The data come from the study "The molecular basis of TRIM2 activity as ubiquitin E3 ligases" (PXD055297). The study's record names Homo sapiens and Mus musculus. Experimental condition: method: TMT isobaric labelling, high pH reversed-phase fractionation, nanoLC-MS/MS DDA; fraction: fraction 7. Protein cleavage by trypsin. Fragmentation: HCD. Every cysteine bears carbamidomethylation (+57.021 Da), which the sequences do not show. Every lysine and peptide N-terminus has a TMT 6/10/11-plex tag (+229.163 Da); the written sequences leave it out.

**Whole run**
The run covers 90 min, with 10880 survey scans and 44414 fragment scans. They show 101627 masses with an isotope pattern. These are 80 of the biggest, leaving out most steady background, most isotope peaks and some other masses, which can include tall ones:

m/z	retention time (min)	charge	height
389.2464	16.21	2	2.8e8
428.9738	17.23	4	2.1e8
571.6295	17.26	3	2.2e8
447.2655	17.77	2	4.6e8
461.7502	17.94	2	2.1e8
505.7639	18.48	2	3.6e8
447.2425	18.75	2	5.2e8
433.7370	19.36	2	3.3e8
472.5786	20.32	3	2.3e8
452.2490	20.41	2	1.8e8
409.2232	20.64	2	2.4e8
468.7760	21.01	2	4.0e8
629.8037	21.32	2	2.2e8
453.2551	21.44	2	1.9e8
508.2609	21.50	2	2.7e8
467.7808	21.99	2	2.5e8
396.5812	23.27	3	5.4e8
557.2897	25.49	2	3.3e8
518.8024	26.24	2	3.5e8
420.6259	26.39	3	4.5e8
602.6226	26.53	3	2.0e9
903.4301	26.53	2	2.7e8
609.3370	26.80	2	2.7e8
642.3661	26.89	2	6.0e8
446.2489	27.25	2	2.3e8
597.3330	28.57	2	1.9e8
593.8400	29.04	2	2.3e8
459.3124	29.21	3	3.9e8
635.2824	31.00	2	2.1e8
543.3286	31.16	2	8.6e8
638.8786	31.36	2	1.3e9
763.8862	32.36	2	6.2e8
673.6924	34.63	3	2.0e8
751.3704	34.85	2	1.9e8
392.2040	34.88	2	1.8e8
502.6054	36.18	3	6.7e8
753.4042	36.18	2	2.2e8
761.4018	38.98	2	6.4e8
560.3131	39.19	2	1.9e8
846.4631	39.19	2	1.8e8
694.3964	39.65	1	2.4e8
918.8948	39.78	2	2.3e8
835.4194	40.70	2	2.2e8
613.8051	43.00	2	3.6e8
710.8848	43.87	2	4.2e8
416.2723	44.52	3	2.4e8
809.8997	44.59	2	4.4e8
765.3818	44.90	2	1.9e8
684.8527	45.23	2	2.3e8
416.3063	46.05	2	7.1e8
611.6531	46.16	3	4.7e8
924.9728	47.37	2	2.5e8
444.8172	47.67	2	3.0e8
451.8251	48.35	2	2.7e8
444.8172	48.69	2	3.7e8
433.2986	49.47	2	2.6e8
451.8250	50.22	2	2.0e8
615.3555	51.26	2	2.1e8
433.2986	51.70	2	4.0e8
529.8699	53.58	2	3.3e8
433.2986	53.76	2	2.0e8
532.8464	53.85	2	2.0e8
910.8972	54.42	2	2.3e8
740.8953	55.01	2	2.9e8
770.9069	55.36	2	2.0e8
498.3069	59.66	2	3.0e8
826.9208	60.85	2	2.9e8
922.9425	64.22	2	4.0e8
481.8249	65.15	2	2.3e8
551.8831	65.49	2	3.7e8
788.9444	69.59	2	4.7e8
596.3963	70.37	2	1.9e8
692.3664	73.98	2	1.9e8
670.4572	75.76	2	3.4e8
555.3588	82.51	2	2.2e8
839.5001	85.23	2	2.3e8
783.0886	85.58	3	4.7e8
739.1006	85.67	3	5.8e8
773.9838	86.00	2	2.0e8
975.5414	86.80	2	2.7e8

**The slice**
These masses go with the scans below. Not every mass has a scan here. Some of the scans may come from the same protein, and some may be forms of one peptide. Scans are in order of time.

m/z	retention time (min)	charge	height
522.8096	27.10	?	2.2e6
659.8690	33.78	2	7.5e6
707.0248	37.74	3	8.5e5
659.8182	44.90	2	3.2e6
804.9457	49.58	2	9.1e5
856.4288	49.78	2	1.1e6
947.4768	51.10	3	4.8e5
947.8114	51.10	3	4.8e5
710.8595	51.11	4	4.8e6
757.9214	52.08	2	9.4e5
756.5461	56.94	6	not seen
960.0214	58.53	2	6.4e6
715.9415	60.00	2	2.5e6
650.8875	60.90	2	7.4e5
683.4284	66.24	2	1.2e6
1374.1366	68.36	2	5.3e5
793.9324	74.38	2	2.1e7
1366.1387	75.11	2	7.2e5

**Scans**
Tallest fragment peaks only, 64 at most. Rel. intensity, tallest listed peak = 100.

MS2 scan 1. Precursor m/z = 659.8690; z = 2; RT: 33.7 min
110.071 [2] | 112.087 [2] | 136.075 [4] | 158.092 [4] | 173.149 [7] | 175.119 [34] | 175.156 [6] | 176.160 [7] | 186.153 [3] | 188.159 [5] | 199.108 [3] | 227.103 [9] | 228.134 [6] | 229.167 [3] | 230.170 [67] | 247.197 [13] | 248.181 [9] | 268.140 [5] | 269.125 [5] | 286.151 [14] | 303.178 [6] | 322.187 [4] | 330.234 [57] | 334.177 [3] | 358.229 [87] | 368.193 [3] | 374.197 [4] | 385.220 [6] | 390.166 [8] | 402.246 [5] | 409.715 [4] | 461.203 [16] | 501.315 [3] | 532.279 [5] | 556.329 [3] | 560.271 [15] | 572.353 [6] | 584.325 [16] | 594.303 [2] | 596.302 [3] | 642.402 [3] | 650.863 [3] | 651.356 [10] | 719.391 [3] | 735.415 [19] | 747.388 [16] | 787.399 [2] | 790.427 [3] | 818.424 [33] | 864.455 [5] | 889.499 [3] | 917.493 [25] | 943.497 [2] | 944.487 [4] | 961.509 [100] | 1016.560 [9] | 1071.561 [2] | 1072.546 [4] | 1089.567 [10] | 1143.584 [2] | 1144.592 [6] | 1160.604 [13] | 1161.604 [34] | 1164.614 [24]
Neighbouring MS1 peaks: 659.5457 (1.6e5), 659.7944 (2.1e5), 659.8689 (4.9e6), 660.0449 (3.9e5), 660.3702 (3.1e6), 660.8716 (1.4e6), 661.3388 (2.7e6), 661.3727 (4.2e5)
Top hit: QPEYAVVQR
Confidence: very strong
Fragment assignments: imm R-NH3 = 112.087, imm Y = 136.075, y1-NH3 = 158.092, y1 = 175.119, PE-CO internal = 199.108, PE internal = 227.103, VQ internal = 228.134, whole tag = 230.170, y2-NH3 = 286.151, y2 = 303.178, a1 = 330.234, YAV internal = 334.177, b1 = 358.229, y3-NH3 = 385.220, PEY internal = 390.166, y3 = 402.246, PEYA internal = 461.203, y4 = 501.315, a3 = 556.329, PEYAV internal = 560.271, y5 = 572.353, b3 = 584.325, precursor-H2O(2+) = 650.863, precursor-NH3(2+) = 651.356, a4 = 719.391, y6 = 735.415, b4 = 747.388, a5 = 790.427, b5 = 818.424, y7 = 864.455, a6 = 889.499, b6 = 917.493, y8-H2O = 943.497, y8-NH3 = 944.487, y8 = 961.509, b7 = 1016.560

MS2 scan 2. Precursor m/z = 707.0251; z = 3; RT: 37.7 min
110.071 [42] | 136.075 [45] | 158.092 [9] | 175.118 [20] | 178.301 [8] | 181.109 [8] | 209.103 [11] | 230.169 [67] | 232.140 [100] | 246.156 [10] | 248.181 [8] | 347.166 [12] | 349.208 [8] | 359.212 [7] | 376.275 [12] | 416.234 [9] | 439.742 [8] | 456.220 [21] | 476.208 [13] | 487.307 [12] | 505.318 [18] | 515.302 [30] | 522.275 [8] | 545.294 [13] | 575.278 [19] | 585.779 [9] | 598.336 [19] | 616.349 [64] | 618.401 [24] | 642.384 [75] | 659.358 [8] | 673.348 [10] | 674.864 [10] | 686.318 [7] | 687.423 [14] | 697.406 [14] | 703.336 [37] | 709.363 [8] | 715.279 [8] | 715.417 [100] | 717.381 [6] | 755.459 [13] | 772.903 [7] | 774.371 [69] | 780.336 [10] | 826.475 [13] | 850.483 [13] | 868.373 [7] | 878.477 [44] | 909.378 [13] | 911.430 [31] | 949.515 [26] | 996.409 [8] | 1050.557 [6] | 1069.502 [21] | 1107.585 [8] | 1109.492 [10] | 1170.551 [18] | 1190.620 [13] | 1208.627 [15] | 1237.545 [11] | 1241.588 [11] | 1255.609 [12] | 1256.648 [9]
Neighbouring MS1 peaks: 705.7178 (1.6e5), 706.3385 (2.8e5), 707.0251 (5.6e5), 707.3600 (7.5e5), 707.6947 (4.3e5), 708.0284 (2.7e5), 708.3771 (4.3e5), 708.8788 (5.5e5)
Top hit: EGVTVYATGTHAQVEDGR
Confidence: very strong
Fragment assignments: imm H = 110.071, imm Y = 136.075, y1-NH3 = 158.092, y1 = 175.118, HA-CO internal = 181.109, HA internal = 209.103, whole tag = 230.169, y2 = 232.140, y3 = 347.166, b1 = 359.212, b2 = 416.234, y8(2+) = 456.220, y4 = 476.208, a3 = 487.307, b3 = 515.302, y5 = 575.278, y11(2+) = 585.779, b4-H2O = 598.336, b4 = 616.349, b11(2+) = 673.348, y6-NH3 = 686.318, a5 = 687.423, b5-H2O = 697.406, y6 = 703.336, b5 = 715.417, b13(2+) = 772.903, y7 = 774.371, a6 = 850.483, b6 = 878.477, y8 = 911.430, b7 = 949.515, b8 = 1050.557, y10 = 1069.502, b9 = 1107.585, y11 = 1170.551, b10-H2O = 1190.620, b10 = 1208.627, y12 = 1241.588

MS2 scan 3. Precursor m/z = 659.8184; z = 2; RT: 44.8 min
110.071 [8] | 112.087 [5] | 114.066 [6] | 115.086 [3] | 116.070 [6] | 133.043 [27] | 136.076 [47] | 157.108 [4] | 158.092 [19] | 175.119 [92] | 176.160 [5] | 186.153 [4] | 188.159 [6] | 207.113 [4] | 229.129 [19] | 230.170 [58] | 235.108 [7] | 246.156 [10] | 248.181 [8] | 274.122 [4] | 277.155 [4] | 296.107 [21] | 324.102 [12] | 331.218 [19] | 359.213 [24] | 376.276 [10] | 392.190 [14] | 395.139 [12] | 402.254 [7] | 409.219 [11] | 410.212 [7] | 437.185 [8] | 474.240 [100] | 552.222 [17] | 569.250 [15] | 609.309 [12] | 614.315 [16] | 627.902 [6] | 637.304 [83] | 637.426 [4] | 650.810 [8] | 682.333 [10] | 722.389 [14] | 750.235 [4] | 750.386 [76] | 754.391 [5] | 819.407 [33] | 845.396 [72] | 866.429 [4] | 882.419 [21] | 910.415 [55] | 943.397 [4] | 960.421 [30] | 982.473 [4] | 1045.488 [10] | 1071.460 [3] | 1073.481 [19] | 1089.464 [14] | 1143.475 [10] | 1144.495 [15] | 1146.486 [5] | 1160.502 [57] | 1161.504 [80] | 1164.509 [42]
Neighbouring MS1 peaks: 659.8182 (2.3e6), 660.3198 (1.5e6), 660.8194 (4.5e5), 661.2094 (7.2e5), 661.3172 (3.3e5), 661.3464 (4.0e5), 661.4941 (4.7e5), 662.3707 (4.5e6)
Top hit: EDYICYAR
Confidence: very strong
Fragment assignments: imm R-NH3 = 112.087, imm C(cam) = 133.043, imm Y = 136.076, y1-H2O = 157.108, y1-NH3 = 158.092, y1 = 175.119, YA-CO internal = 207.113, y2-NH3 = 229.129, whole tag = 230.170, YA internal = 235.108, y2 = 246.156, IC internal = 274.122, YI internal = 277.155, CY-CO internal = 296.107, CY internal = 324.102, a1 = 331.218, b1 = 359.213, y3-NH3 = 392.190, CYA internal = 395.139, y3 = 409.219, YIC internal = 437.185, b2 = 474.240, y4-NH3 = 552.222, y4 = 569.250, a3 = 609.309, b3 = 637.304, precursor-H2O(2+) = 650.810, y5 = 682.333, a4 = 722.389, b4 = 750.386, y6 = 845.396, a5 = 882.419, b5 = 910.415, y7-NH3 = 943.397, y7 = 960.421, a6 = 1045.488, b6 = 1073.481

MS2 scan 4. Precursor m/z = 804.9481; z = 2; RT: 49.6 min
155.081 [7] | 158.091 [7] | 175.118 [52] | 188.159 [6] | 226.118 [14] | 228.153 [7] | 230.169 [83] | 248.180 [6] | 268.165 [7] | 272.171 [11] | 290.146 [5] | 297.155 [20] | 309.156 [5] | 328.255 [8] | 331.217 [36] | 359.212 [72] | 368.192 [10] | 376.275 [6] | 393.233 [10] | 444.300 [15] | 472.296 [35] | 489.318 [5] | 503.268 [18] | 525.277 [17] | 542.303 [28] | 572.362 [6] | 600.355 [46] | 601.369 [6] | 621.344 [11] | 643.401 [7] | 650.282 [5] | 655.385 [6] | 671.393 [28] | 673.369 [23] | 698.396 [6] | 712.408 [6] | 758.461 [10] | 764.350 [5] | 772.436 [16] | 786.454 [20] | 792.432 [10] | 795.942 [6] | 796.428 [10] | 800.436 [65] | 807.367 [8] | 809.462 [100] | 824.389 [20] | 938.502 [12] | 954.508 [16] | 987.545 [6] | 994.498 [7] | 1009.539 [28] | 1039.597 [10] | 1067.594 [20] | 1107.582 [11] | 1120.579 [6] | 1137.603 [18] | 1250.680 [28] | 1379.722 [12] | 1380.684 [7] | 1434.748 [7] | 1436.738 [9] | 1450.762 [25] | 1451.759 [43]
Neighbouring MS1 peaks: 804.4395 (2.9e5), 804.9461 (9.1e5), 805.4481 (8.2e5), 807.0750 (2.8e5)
Top hit: ELQAEPGLPGAAAR
Confidence: very strong
Fragment assignments: PG internal = 155.081, y1-NH3 = 158.091, y1 = 175.118, PGA internal = 226.118, whole tag = 230.169, PGL internal = 268.165, PGAA internal = 297.155, a1 = 331.217, b1 = 359.212, PGAAA internal = 368.192, a2 = 444.300, b2 = 472.296, y6-NH3 = 525.277, y6 = 542.303, a3 = 572.362, b3 = 600.355, a4 = 643.401, y7 = 655.385, b4 = 671.393, y8 = 712.408, a5 = 772.436, y9-NH3 = 792.432, precursor-H2O(2+) = 795.942, precursor-NH3(2+) = 796.428, b5 = 800.436, y9 = 809.462, y10 = 938.502, b7 = 954.508, y11 = 1009.539, a8 = 1039.597, b8 = 1067.594, y12-NH3 = 1120.579, y12 = 1137.603, y13 = 1250.680

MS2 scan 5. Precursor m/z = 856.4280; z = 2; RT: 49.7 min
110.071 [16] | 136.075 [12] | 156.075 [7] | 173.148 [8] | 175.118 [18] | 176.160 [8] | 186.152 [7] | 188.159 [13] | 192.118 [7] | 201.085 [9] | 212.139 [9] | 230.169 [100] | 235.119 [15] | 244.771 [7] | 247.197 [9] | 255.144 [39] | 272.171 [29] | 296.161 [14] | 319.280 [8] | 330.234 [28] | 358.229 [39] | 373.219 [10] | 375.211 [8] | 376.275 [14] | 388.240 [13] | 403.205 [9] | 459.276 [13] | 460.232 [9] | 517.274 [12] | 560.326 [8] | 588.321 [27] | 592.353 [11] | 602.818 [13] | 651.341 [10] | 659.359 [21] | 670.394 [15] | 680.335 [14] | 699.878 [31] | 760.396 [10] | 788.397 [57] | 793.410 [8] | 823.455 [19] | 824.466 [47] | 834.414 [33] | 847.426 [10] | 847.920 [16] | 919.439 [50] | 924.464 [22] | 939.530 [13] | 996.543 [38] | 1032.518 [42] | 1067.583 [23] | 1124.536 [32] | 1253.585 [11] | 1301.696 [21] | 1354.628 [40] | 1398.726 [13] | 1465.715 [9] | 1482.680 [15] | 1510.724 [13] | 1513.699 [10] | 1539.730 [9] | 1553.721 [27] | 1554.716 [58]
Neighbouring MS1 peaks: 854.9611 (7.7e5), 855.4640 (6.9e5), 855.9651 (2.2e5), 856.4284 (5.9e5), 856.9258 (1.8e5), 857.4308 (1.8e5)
Top hit: QTEAEMLYGSTPR
Confidence: very strong
Fragment assignments: imm Y = 136.075, y1 = 175.118, EA internal = 201.085, whole tag = 230.169, y2-NH3 = 255.144, y2 = 272.171, a1 = 330.234, b1 = 358.229, y3 = 373.219, b2 = 459.276, y5 = 517.274, a3 = 560.326, b3 = 588.321, b4 = 659.359, y6 = 680.335, b5 = 788.397, y7 = 793.410, precursor-H2O(2+) = 847.426, precursor-NH3(2+) = 847.920, b6 = 919.439, y8 = 924.464, b7 = 1032.518, y10 = 1124.536, y11 = 1253.585, y12 = 1354.628

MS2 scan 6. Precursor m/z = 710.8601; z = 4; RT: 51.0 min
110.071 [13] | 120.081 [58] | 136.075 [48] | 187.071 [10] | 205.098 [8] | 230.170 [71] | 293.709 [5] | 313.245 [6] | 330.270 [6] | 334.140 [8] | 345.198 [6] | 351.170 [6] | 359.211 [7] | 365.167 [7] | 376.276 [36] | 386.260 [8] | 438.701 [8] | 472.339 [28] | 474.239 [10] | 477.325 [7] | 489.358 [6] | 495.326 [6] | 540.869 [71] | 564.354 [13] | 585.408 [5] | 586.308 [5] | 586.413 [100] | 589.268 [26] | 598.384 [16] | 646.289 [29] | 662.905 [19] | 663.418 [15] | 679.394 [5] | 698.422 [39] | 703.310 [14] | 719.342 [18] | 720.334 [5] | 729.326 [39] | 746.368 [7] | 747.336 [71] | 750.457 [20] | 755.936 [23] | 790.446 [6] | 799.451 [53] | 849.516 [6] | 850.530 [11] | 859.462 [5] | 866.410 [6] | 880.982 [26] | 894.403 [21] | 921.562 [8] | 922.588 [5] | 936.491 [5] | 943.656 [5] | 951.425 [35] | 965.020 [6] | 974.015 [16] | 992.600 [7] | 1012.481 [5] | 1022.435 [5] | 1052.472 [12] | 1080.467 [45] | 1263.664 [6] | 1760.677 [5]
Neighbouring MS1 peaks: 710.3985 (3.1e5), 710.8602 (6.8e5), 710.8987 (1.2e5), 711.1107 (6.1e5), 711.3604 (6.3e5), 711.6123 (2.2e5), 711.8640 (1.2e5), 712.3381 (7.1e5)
Top hit: EDDGTFGEYSDAEDHKPLK
Confidence: very strong
Fragment assignments: imm H = 110.071, imm F = 120.081, imm Y = 136.075, GE internal = 187.071, FG internal = 205.098, whole tag = 230.170, y3(2+) = 293.709, FGE internal = 334.140, b1 = 359.211, y1 = 376.276, y4(2+) = 472.339, b2 = 474.239, y2 = 489.358, HK internal = 495.326, y5(2+) = 540.869, y3 = 586.413, b3 = 589.268, y6(2+) = 598.384, b4 = 646.289, y7(2+) = 662.905, y8(2+) = 698.422, a5 = 719.342, b5-H2O = 729.326, b5 = 747.336, y9(2+) = 755.936, y10-H2O(2+) = 790.446, y10(2+) = 799.451, a6 = 866.410, y11(2+) = 880.982, b6 = 894.403, y12-H2O(2+) = 936.491, b7 = 951.425, y13(2+) = 974.015, a8 = 1052.472, b8 = 1080.467

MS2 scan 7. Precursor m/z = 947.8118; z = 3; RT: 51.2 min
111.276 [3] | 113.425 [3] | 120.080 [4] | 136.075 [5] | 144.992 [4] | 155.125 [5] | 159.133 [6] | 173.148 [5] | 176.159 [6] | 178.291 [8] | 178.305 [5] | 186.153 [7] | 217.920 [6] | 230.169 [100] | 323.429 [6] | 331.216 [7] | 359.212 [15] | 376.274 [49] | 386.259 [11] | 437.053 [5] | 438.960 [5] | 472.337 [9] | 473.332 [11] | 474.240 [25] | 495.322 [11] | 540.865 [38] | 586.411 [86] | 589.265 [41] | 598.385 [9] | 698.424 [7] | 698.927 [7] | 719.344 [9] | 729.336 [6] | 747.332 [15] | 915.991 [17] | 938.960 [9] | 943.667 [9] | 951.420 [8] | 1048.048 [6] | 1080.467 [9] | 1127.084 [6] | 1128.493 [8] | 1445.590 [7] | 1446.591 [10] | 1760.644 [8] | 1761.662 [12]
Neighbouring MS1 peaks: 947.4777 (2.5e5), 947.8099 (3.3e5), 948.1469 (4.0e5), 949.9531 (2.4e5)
Top hit: EDDGTFGEYSDAEDHKPLK picked at isotope +1
Confidence: very strong
Fragment assignments: imm F = 120.080, imm Y = 136.075, whole tag = 230.169, a1 = 331.216, b1 = 359.212, y1 = 376.274, y4(2+) = 472.337, b2 = 474.240, HK internal = 495.322, y5(2+) = 540.865, y3 = 586.411, b3 = 589.265, y6(2+) = 598.385, y8(2+) = 698.424, y8(2+) 13C = 698.927, a5 = 719.344, b5 = 747.332, y4 = 943.667, b7 = 951.420, b8 = 1080.467, b11 = 1445.590, b11 13C = 1446.591

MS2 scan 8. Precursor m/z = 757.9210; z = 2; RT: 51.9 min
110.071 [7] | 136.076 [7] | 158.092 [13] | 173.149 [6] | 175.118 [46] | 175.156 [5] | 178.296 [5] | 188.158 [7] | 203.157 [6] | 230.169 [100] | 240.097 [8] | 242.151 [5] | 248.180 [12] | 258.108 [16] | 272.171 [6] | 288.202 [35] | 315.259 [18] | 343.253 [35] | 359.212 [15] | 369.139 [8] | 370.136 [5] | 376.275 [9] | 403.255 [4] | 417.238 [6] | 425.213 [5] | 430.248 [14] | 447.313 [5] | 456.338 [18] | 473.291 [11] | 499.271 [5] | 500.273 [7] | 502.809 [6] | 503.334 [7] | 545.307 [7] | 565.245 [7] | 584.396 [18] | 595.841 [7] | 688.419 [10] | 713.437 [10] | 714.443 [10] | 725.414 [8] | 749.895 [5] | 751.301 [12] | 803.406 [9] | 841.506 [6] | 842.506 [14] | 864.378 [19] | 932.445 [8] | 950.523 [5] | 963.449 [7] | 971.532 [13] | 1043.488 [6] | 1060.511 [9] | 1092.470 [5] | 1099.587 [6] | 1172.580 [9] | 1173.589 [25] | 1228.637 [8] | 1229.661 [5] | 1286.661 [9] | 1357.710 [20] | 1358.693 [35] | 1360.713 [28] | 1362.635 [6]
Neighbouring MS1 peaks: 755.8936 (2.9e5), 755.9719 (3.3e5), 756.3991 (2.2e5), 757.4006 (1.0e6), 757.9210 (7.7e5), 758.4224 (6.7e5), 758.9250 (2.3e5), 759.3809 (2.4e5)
Top hit: LLQEQEQELR
Confidence: very strong
Fragment assignments: y1-NH3 = 158.092, y1 = 175.118, whole tag = 230.169, y2 = 288.202, a1 = 315.259, b1 = 343.253, b2 = 456.338, y4 = 545.307, b3 = 584.396, b4 = 713.437, y9 = 1172.580

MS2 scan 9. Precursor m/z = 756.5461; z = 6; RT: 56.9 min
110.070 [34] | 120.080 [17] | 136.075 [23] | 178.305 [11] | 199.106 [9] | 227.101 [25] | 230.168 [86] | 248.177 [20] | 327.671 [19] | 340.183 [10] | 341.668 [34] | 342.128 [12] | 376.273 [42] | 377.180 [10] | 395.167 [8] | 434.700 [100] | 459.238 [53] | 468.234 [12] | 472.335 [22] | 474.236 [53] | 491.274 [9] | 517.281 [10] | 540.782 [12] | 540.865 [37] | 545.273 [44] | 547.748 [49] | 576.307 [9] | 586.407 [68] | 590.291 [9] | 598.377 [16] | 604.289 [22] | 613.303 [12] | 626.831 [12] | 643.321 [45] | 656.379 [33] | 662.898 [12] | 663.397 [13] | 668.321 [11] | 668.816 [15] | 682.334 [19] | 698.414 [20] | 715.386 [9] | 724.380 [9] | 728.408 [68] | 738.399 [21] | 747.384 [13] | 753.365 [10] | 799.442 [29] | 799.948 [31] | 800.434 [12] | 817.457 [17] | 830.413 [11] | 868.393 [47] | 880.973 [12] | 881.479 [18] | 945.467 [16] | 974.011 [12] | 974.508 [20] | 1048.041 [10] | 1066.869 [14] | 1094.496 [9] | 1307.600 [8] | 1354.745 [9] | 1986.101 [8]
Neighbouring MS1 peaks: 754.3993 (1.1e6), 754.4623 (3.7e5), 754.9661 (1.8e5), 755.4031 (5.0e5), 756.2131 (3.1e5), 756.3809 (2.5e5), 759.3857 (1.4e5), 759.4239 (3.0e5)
Top hit: EDAHADPEIQPMKEDDGTFGEYSDAEDHKPLK picked at isotope +3
Confidence: very strong
Fragment assignments: imm H = 110.070, imm F = 120.080, imm Y = 136.075, PE-CO internal = 199.106, PE internal = 227.101, whole tag = 230.168, PEI internal = 340.183, b4(2+) = 341.668, DPE internal = 342.128, y1 = 376.273, DAHA internal = 395.167, b6(2+) = 434.700, y4(2+) = 472.335, b2 = 474.236, a3 = 517.281, y5(2+) = 540.865, b3 = 545.273, b8(2+) = 547.748, y3 = 586.407, y6(2+) = 598.377, b9(2+) = 604.289, y7(2+) = 662.898, y7(2+) 13C = 663.397, b10(2+) = 668.321, b10(2+) 13C = 668.816, b4 = 682.334, y8(2+) = 698.414, b5 = 753.365, y10(2+) = 799.442, y10(2+) 13C = 799.948, b6 = 868.393, y11(2+) = 880.973, y11(2+) 13C = 881.479, y13(2+) = 974.011, y13(2+) 13C = 974.508, b8 = 1094.496

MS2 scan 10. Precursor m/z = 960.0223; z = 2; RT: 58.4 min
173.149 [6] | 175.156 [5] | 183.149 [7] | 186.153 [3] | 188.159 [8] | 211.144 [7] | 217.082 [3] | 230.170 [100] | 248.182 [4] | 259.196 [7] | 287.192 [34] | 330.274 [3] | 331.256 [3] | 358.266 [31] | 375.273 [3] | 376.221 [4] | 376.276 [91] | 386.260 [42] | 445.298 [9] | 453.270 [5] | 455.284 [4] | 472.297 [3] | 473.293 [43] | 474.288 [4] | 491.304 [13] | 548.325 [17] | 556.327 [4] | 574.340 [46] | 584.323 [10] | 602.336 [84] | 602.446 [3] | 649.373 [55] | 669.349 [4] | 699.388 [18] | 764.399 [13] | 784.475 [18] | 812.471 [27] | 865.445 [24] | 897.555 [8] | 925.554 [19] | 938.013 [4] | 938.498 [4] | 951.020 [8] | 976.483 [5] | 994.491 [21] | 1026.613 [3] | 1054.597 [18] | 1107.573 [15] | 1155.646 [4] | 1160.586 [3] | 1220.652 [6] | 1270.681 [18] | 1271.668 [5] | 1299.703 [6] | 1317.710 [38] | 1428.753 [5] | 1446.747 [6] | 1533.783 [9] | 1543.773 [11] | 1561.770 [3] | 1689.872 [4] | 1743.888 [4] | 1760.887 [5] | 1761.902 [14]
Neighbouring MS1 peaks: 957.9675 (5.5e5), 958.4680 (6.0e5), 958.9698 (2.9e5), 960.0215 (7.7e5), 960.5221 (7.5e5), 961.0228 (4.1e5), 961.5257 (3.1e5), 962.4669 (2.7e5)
Top hit: GVSEPLLETDTGDK
Confidence: very strong
Fragment assignments: PL-CO internal = 183.149, PL internal = 211.144, SE internal = 217.082, whole tag = 230.170, a1 = 259.196, b1 = 287.192, a2 = 358.266, y1 = 376.276, b2 = 386.260, a3 = 445.298, EPLL internal = 453.270, b3-H2O = 455.284, b3 = 473.293, y2 = 491.304, y3 = 548.325, a4 = 574.340, b4-H2O = 584.323, b4 = 602.336, y4 = 649.373, PLLETD internal = 669.349, b5 = 699.388, y5 = 764.399, a6 = 784.475, b6 = 812.471, y6 = 865.445, a7 = 897.555, b7 = 925.554, precursor-H2O(2+) = 951.020, y7-H2O = 976.483, y7 = 994.491, b8 = 1054.597, y8 = 1107.573, b9 = 1155.646, y9 = 1220.652, b10 = 1270.681, y10-H2O = 1299.703, y10 = 1317.710, b12 = 1428.753, y11 = 1446.747, y12 = 1533.783, b13 = 1543.773

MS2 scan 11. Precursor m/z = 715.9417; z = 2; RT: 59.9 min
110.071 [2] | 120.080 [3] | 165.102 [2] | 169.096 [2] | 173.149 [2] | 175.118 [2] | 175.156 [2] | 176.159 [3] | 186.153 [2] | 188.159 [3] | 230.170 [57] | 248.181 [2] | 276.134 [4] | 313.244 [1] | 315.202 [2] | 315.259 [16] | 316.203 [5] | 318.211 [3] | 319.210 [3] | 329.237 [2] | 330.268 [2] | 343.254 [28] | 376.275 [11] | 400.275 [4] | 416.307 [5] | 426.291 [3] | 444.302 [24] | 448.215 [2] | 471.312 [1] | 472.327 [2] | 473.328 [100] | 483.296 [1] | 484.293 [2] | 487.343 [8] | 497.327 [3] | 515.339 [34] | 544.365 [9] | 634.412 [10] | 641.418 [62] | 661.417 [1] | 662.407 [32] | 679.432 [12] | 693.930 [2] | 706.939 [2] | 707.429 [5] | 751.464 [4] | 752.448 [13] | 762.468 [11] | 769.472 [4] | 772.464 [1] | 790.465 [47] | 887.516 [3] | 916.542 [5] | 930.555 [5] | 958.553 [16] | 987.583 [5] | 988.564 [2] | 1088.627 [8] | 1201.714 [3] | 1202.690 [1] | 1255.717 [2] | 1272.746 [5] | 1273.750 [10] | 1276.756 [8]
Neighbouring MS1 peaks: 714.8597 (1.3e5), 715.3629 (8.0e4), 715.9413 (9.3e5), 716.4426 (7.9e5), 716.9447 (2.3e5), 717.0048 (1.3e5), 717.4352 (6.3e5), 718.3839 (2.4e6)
Top hit: LTAFQPAPK
Confidence: very strong
Fragment assignments: imm F = 120.080, PA internal = 169.096, whole tag = 230.170, FQ internal = 276.134, a1 = 315.259, b1 = 343.254, y1 = 376.275, a2 = 416.307, b2-H2O = 426.291, b2 = 444.302, TAFQ internal = 448.215, y2 = 473.328, a3 = 487.343, b3-H2O = 497.327, b3 = 515.339, y3 = 544.365, a4 = 634.412, y4 = 641.418, b4 = 662.407, precursor-H2O(2+) = 706.939, precursor-NH3(2+) = 707.429, y5-NH3 = 752.448, a5 = 762.468, y5 = 769.472, b5 = 790.465, b6 = 887.516, y6 = 916.542, a7 = 930.555, b7 = 958.553, y7 = 987.583, y8 = 1088.627

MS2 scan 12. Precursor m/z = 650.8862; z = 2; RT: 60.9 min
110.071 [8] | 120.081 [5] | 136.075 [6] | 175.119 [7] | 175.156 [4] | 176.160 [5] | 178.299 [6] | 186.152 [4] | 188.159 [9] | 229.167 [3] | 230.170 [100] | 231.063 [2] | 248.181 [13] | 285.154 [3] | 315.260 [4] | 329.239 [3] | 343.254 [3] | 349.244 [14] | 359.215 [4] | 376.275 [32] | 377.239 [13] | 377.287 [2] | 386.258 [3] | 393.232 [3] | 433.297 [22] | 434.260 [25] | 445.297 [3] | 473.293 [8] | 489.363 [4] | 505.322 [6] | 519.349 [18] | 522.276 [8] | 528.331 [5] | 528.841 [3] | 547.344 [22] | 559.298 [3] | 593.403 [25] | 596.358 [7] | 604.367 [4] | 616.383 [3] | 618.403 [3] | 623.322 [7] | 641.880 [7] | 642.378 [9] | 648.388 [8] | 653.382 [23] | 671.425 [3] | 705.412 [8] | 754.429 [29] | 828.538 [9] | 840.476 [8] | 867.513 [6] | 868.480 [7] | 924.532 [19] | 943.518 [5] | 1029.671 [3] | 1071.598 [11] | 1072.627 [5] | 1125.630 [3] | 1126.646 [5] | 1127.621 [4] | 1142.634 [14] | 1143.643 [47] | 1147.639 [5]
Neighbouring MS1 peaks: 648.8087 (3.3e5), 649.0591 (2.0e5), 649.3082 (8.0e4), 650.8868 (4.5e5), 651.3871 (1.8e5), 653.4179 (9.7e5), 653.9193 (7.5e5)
Top hit: FGITGYGK
Confidence: very strong
Fragment assignments: imm F = 120.081, imm Y = 136.075, whole tag = 230.170, a1 = 349.244, y1 = 376.275, b1 = 377.239, y2 = 433.297, b2 = 434.260, a3 = 519.349, b3 = 547.344, y3 = 596.358, precursor-H2O(2+) = 641.880, precursor-NH3(2+) = 642.378, b4 = 648.388, y4 = 653.382, b5 = 705.412, y5 = 754.429, a6 = 840.476, y6 = 867.513, b6 = 868.480, y7 = 924.532

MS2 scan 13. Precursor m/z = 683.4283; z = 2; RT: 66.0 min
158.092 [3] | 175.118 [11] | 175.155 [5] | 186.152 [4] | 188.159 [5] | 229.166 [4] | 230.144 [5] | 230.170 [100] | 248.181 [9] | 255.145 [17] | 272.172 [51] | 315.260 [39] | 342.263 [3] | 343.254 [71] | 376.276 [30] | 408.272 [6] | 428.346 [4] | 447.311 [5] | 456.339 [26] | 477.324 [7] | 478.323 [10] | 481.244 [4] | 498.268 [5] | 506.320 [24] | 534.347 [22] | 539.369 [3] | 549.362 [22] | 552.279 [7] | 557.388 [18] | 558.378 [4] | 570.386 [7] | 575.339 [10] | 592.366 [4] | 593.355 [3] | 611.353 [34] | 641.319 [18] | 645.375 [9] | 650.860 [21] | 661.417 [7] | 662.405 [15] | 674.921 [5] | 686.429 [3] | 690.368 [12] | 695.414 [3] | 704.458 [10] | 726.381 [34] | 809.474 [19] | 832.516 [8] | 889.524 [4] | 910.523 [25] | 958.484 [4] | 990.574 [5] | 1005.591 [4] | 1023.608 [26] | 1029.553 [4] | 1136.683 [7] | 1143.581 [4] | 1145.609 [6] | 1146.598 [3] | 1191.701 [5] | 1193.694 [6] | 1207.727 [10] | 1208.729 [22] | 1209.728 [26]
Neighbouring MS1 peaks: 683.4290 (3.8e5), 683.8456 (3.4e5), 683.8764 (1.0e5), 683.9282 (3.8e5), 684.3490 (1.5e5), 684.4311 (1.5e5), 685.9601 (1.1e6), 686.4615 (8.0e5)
Top hit: ILTFQGTK
Confidence: very strong
Fragment assignments: whole tag = 230.170, a1 = 315.260, b1 = 343.254, y1 = 376.276, a2 = 428.346, b2 = 456.339, y2 = 477.324, y3 = 534.347, b3 = 557.388, y4-NH3 = 645.375, y4 = 662.405, precursor-NH3(2+) = 674.921, b4 = 704.458, y5 = 809.474, b5 = 832.516, y6 = 910.523, y7-H2O = 1005.591, y7 = 1023.608

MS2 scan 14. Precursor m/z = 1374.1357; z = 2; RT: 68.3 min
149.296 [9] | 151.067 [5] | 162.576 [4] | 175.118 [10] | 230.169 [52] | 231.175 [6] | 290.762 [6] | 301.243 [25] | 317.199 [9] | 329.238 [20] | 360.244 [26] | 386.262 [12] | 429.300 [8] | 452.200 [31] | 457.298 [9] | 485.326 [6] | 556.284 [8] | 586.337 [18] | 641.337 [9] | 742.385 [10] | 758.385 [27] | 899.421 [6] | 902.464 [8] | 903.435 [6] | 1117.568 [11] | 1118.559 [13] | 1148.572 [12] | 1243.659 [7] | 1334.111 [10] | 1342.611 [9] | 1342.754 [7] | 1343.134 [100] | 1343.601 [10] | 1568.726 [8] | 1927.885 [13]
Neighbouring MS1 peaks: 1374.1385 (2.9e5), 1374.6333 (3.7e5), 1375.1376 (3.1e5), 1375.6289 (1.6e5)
Top hit: VGAEGDSGFVSSEDVFETGPAM[Oxidation]ASR
Confidence: strong
Fragment assignments: y1 = 175.118, whole tag = 230.169, a1 = 301.243, b1 = 329.238, b2 = 386.262, a3 = 429.300, b3 = 457.298, b4 = 586.337, y7-CH4SO = 641.337, y8-CH4SO = 742.385, b6 = 758.385, b10 = 1148.572

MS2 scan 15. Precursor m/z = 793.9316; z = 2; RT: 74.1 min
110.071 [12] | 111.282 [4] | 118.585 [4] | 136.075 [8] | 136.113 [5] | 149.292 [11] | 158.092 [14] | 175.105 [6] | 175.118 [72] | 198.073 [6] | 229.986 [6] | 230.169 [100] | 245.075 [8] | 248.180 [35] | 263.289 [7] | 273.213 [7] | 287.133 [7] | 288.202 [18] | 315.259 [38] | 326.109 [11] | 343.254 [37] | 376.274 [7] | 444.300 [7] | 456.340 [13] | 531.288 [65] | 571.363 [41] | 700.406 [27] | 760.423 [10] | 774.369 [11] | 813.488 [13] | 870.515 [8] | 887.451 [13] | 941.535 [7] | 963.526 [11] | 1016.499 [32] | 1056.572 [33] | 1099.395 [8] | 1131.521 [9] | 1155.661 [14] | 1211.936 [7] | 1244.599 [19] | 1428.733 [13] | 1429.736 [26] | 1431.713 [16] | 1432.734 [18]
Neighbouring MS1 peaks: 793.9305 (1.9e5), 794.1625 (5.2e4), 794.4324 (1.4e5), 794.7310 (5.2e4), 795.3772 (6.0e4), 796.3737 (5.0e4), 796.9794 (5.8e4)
Top hit: ILDEIGANIEDR
Confidence: very strong
Fragment assignments: y1-NH3 = 158.092, y1 = 175.118, whole tag = 230.169, DE internal = 245.075, a1 = 315.259, b1 = 343.254, b2 = 456.340, b3 = 571.363, b4 = 700.406, y7 = 774.369, b5 = 813.488, b6 = 870.515, y8 = 887.451, b7 = 941.535, y9 = 1016.499, y10 = 1131.521, y11 = 1244.599

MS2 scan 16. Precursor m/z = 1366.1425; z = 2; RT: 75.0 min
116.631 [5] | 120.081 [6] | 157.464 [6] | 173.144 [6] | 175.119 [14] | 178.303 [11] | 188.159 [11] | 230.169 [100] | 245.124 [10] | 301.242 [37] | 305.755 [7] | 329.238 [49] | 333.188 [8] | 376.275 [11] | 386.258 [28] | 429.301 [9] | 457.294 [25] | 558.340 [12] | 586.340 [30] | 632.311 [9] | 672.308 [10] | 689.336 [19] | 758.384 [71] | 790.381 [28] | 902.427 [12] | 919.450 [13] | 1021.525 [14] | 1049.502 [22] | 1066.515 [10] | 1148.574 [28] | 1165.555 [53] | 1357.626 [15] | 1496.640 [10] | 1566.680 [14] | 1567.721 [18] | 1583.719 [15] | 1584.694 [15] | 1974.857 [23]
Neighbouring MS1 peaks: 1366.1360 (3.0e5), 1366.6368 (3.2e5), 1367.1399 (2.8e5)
Compared with scan 14, this peptide measures about 15.99 Da lighter. Recurring here: scan 14's b1, b2, b3, b4, b6, b10 and y1.
Top hit: VGAEGDSGFVSSEDVFETGPAMASR
Confidence: very strong
Fragment assignments: imm F = 120.081, y1 = 175.119, whole tag = 230.169, y2-NH3 = 245.124, a1 = 301.242, b1 = 329.238, y3 = 333.188, b2 = 386.258, a3 = 429.301, b3 = 457.294, a4 = 558.340, b4 = 586.340, y6 = 632.311, y7-NH3 = 672.308, y7 = 689.336, b6 = 758.384, y8 = 790.381, b8 = 902.427, b9 = 1049.502, y10 = 1066.515, b10 = 1148.574, y11 = 1165.555, precursor-NH3(2+) = 1357.626, y14 = 1496.640, y15-NH3 = 1566.680, y15 = 1583.719

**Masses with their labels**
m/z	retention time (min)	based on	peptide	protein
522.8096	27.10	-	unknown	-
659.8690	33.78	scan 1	QPEYAVVQR	Nrcam
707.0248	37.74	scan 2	EGVTVYATGTHAQVEDGR	Pycr1
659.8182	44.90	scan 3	EDYICYAR	Nrcam
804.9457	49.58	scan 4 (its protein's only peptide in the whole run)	ELQAEPGLPGAAAR	Kif7 (rests on one peptide)
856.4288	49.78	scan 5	QTEAEMLYGSTPR	Prc1
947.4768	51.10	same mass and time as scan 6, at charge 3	EDDGTFGEYSDAEDHKPLK	Nrcam
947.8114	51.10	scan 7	EDDGTFGEYSDAEDHKPLK picked at isotope +1	Nrcam
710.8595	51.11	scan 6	EDDGTFGEYSDAEDHKPLK	Nrcam
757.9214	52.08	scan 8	LLQEQEQELR	Prc1
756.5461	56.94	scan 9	EDAHADPEIQPMKEDDGTFGEYSDAEDHKPLK picked at isotope +3	Nrcam
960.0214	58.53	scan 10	GVSEPLLETDTGDK	Man2b1
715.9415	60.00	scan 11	LTAFQPAPK	Pycr1
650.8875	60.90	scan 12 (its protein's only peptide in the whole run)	FGITGYGK	Fsaf1 (rests on one peptide)
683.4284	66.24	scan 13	ILTFQGTK	Nrcam
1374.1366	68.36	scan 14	VGAEGDSGFVSSEDVFETGPAM[Oxidation]ASR	Nrcam
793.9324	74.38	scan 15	ILDEIGANIEDR	Pycr1
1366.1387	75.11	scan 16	VGAEGDSGFVSSEDVFETGPAMASR	Nrcam

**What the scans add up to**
- Scans 1, 3, 6, 7, 9, 13, 14 and 16: 6 peptides of Neuronal cell adhesion molecule (Nrcam, Q810U4). These scans cover residues 208-215, 545-553, 897-904, 1088-1112 and 1156-1187 of its 1256 residues.
- Scans 2, 11 and 15: 3 peptides of Pyrroline-5-carboxylate reductase 1, mitochondrial (Pycr1, Q922W5). These scans cover residues 78-89, 108-116 and 130-147 of its 309 residues.
- Scans 5 and 8: 2 peptides of Protein regulator of cytokinesis 1 (Prc1, Q99K43). These scans cover residues 123-132 and 457-469 of its 603 residues.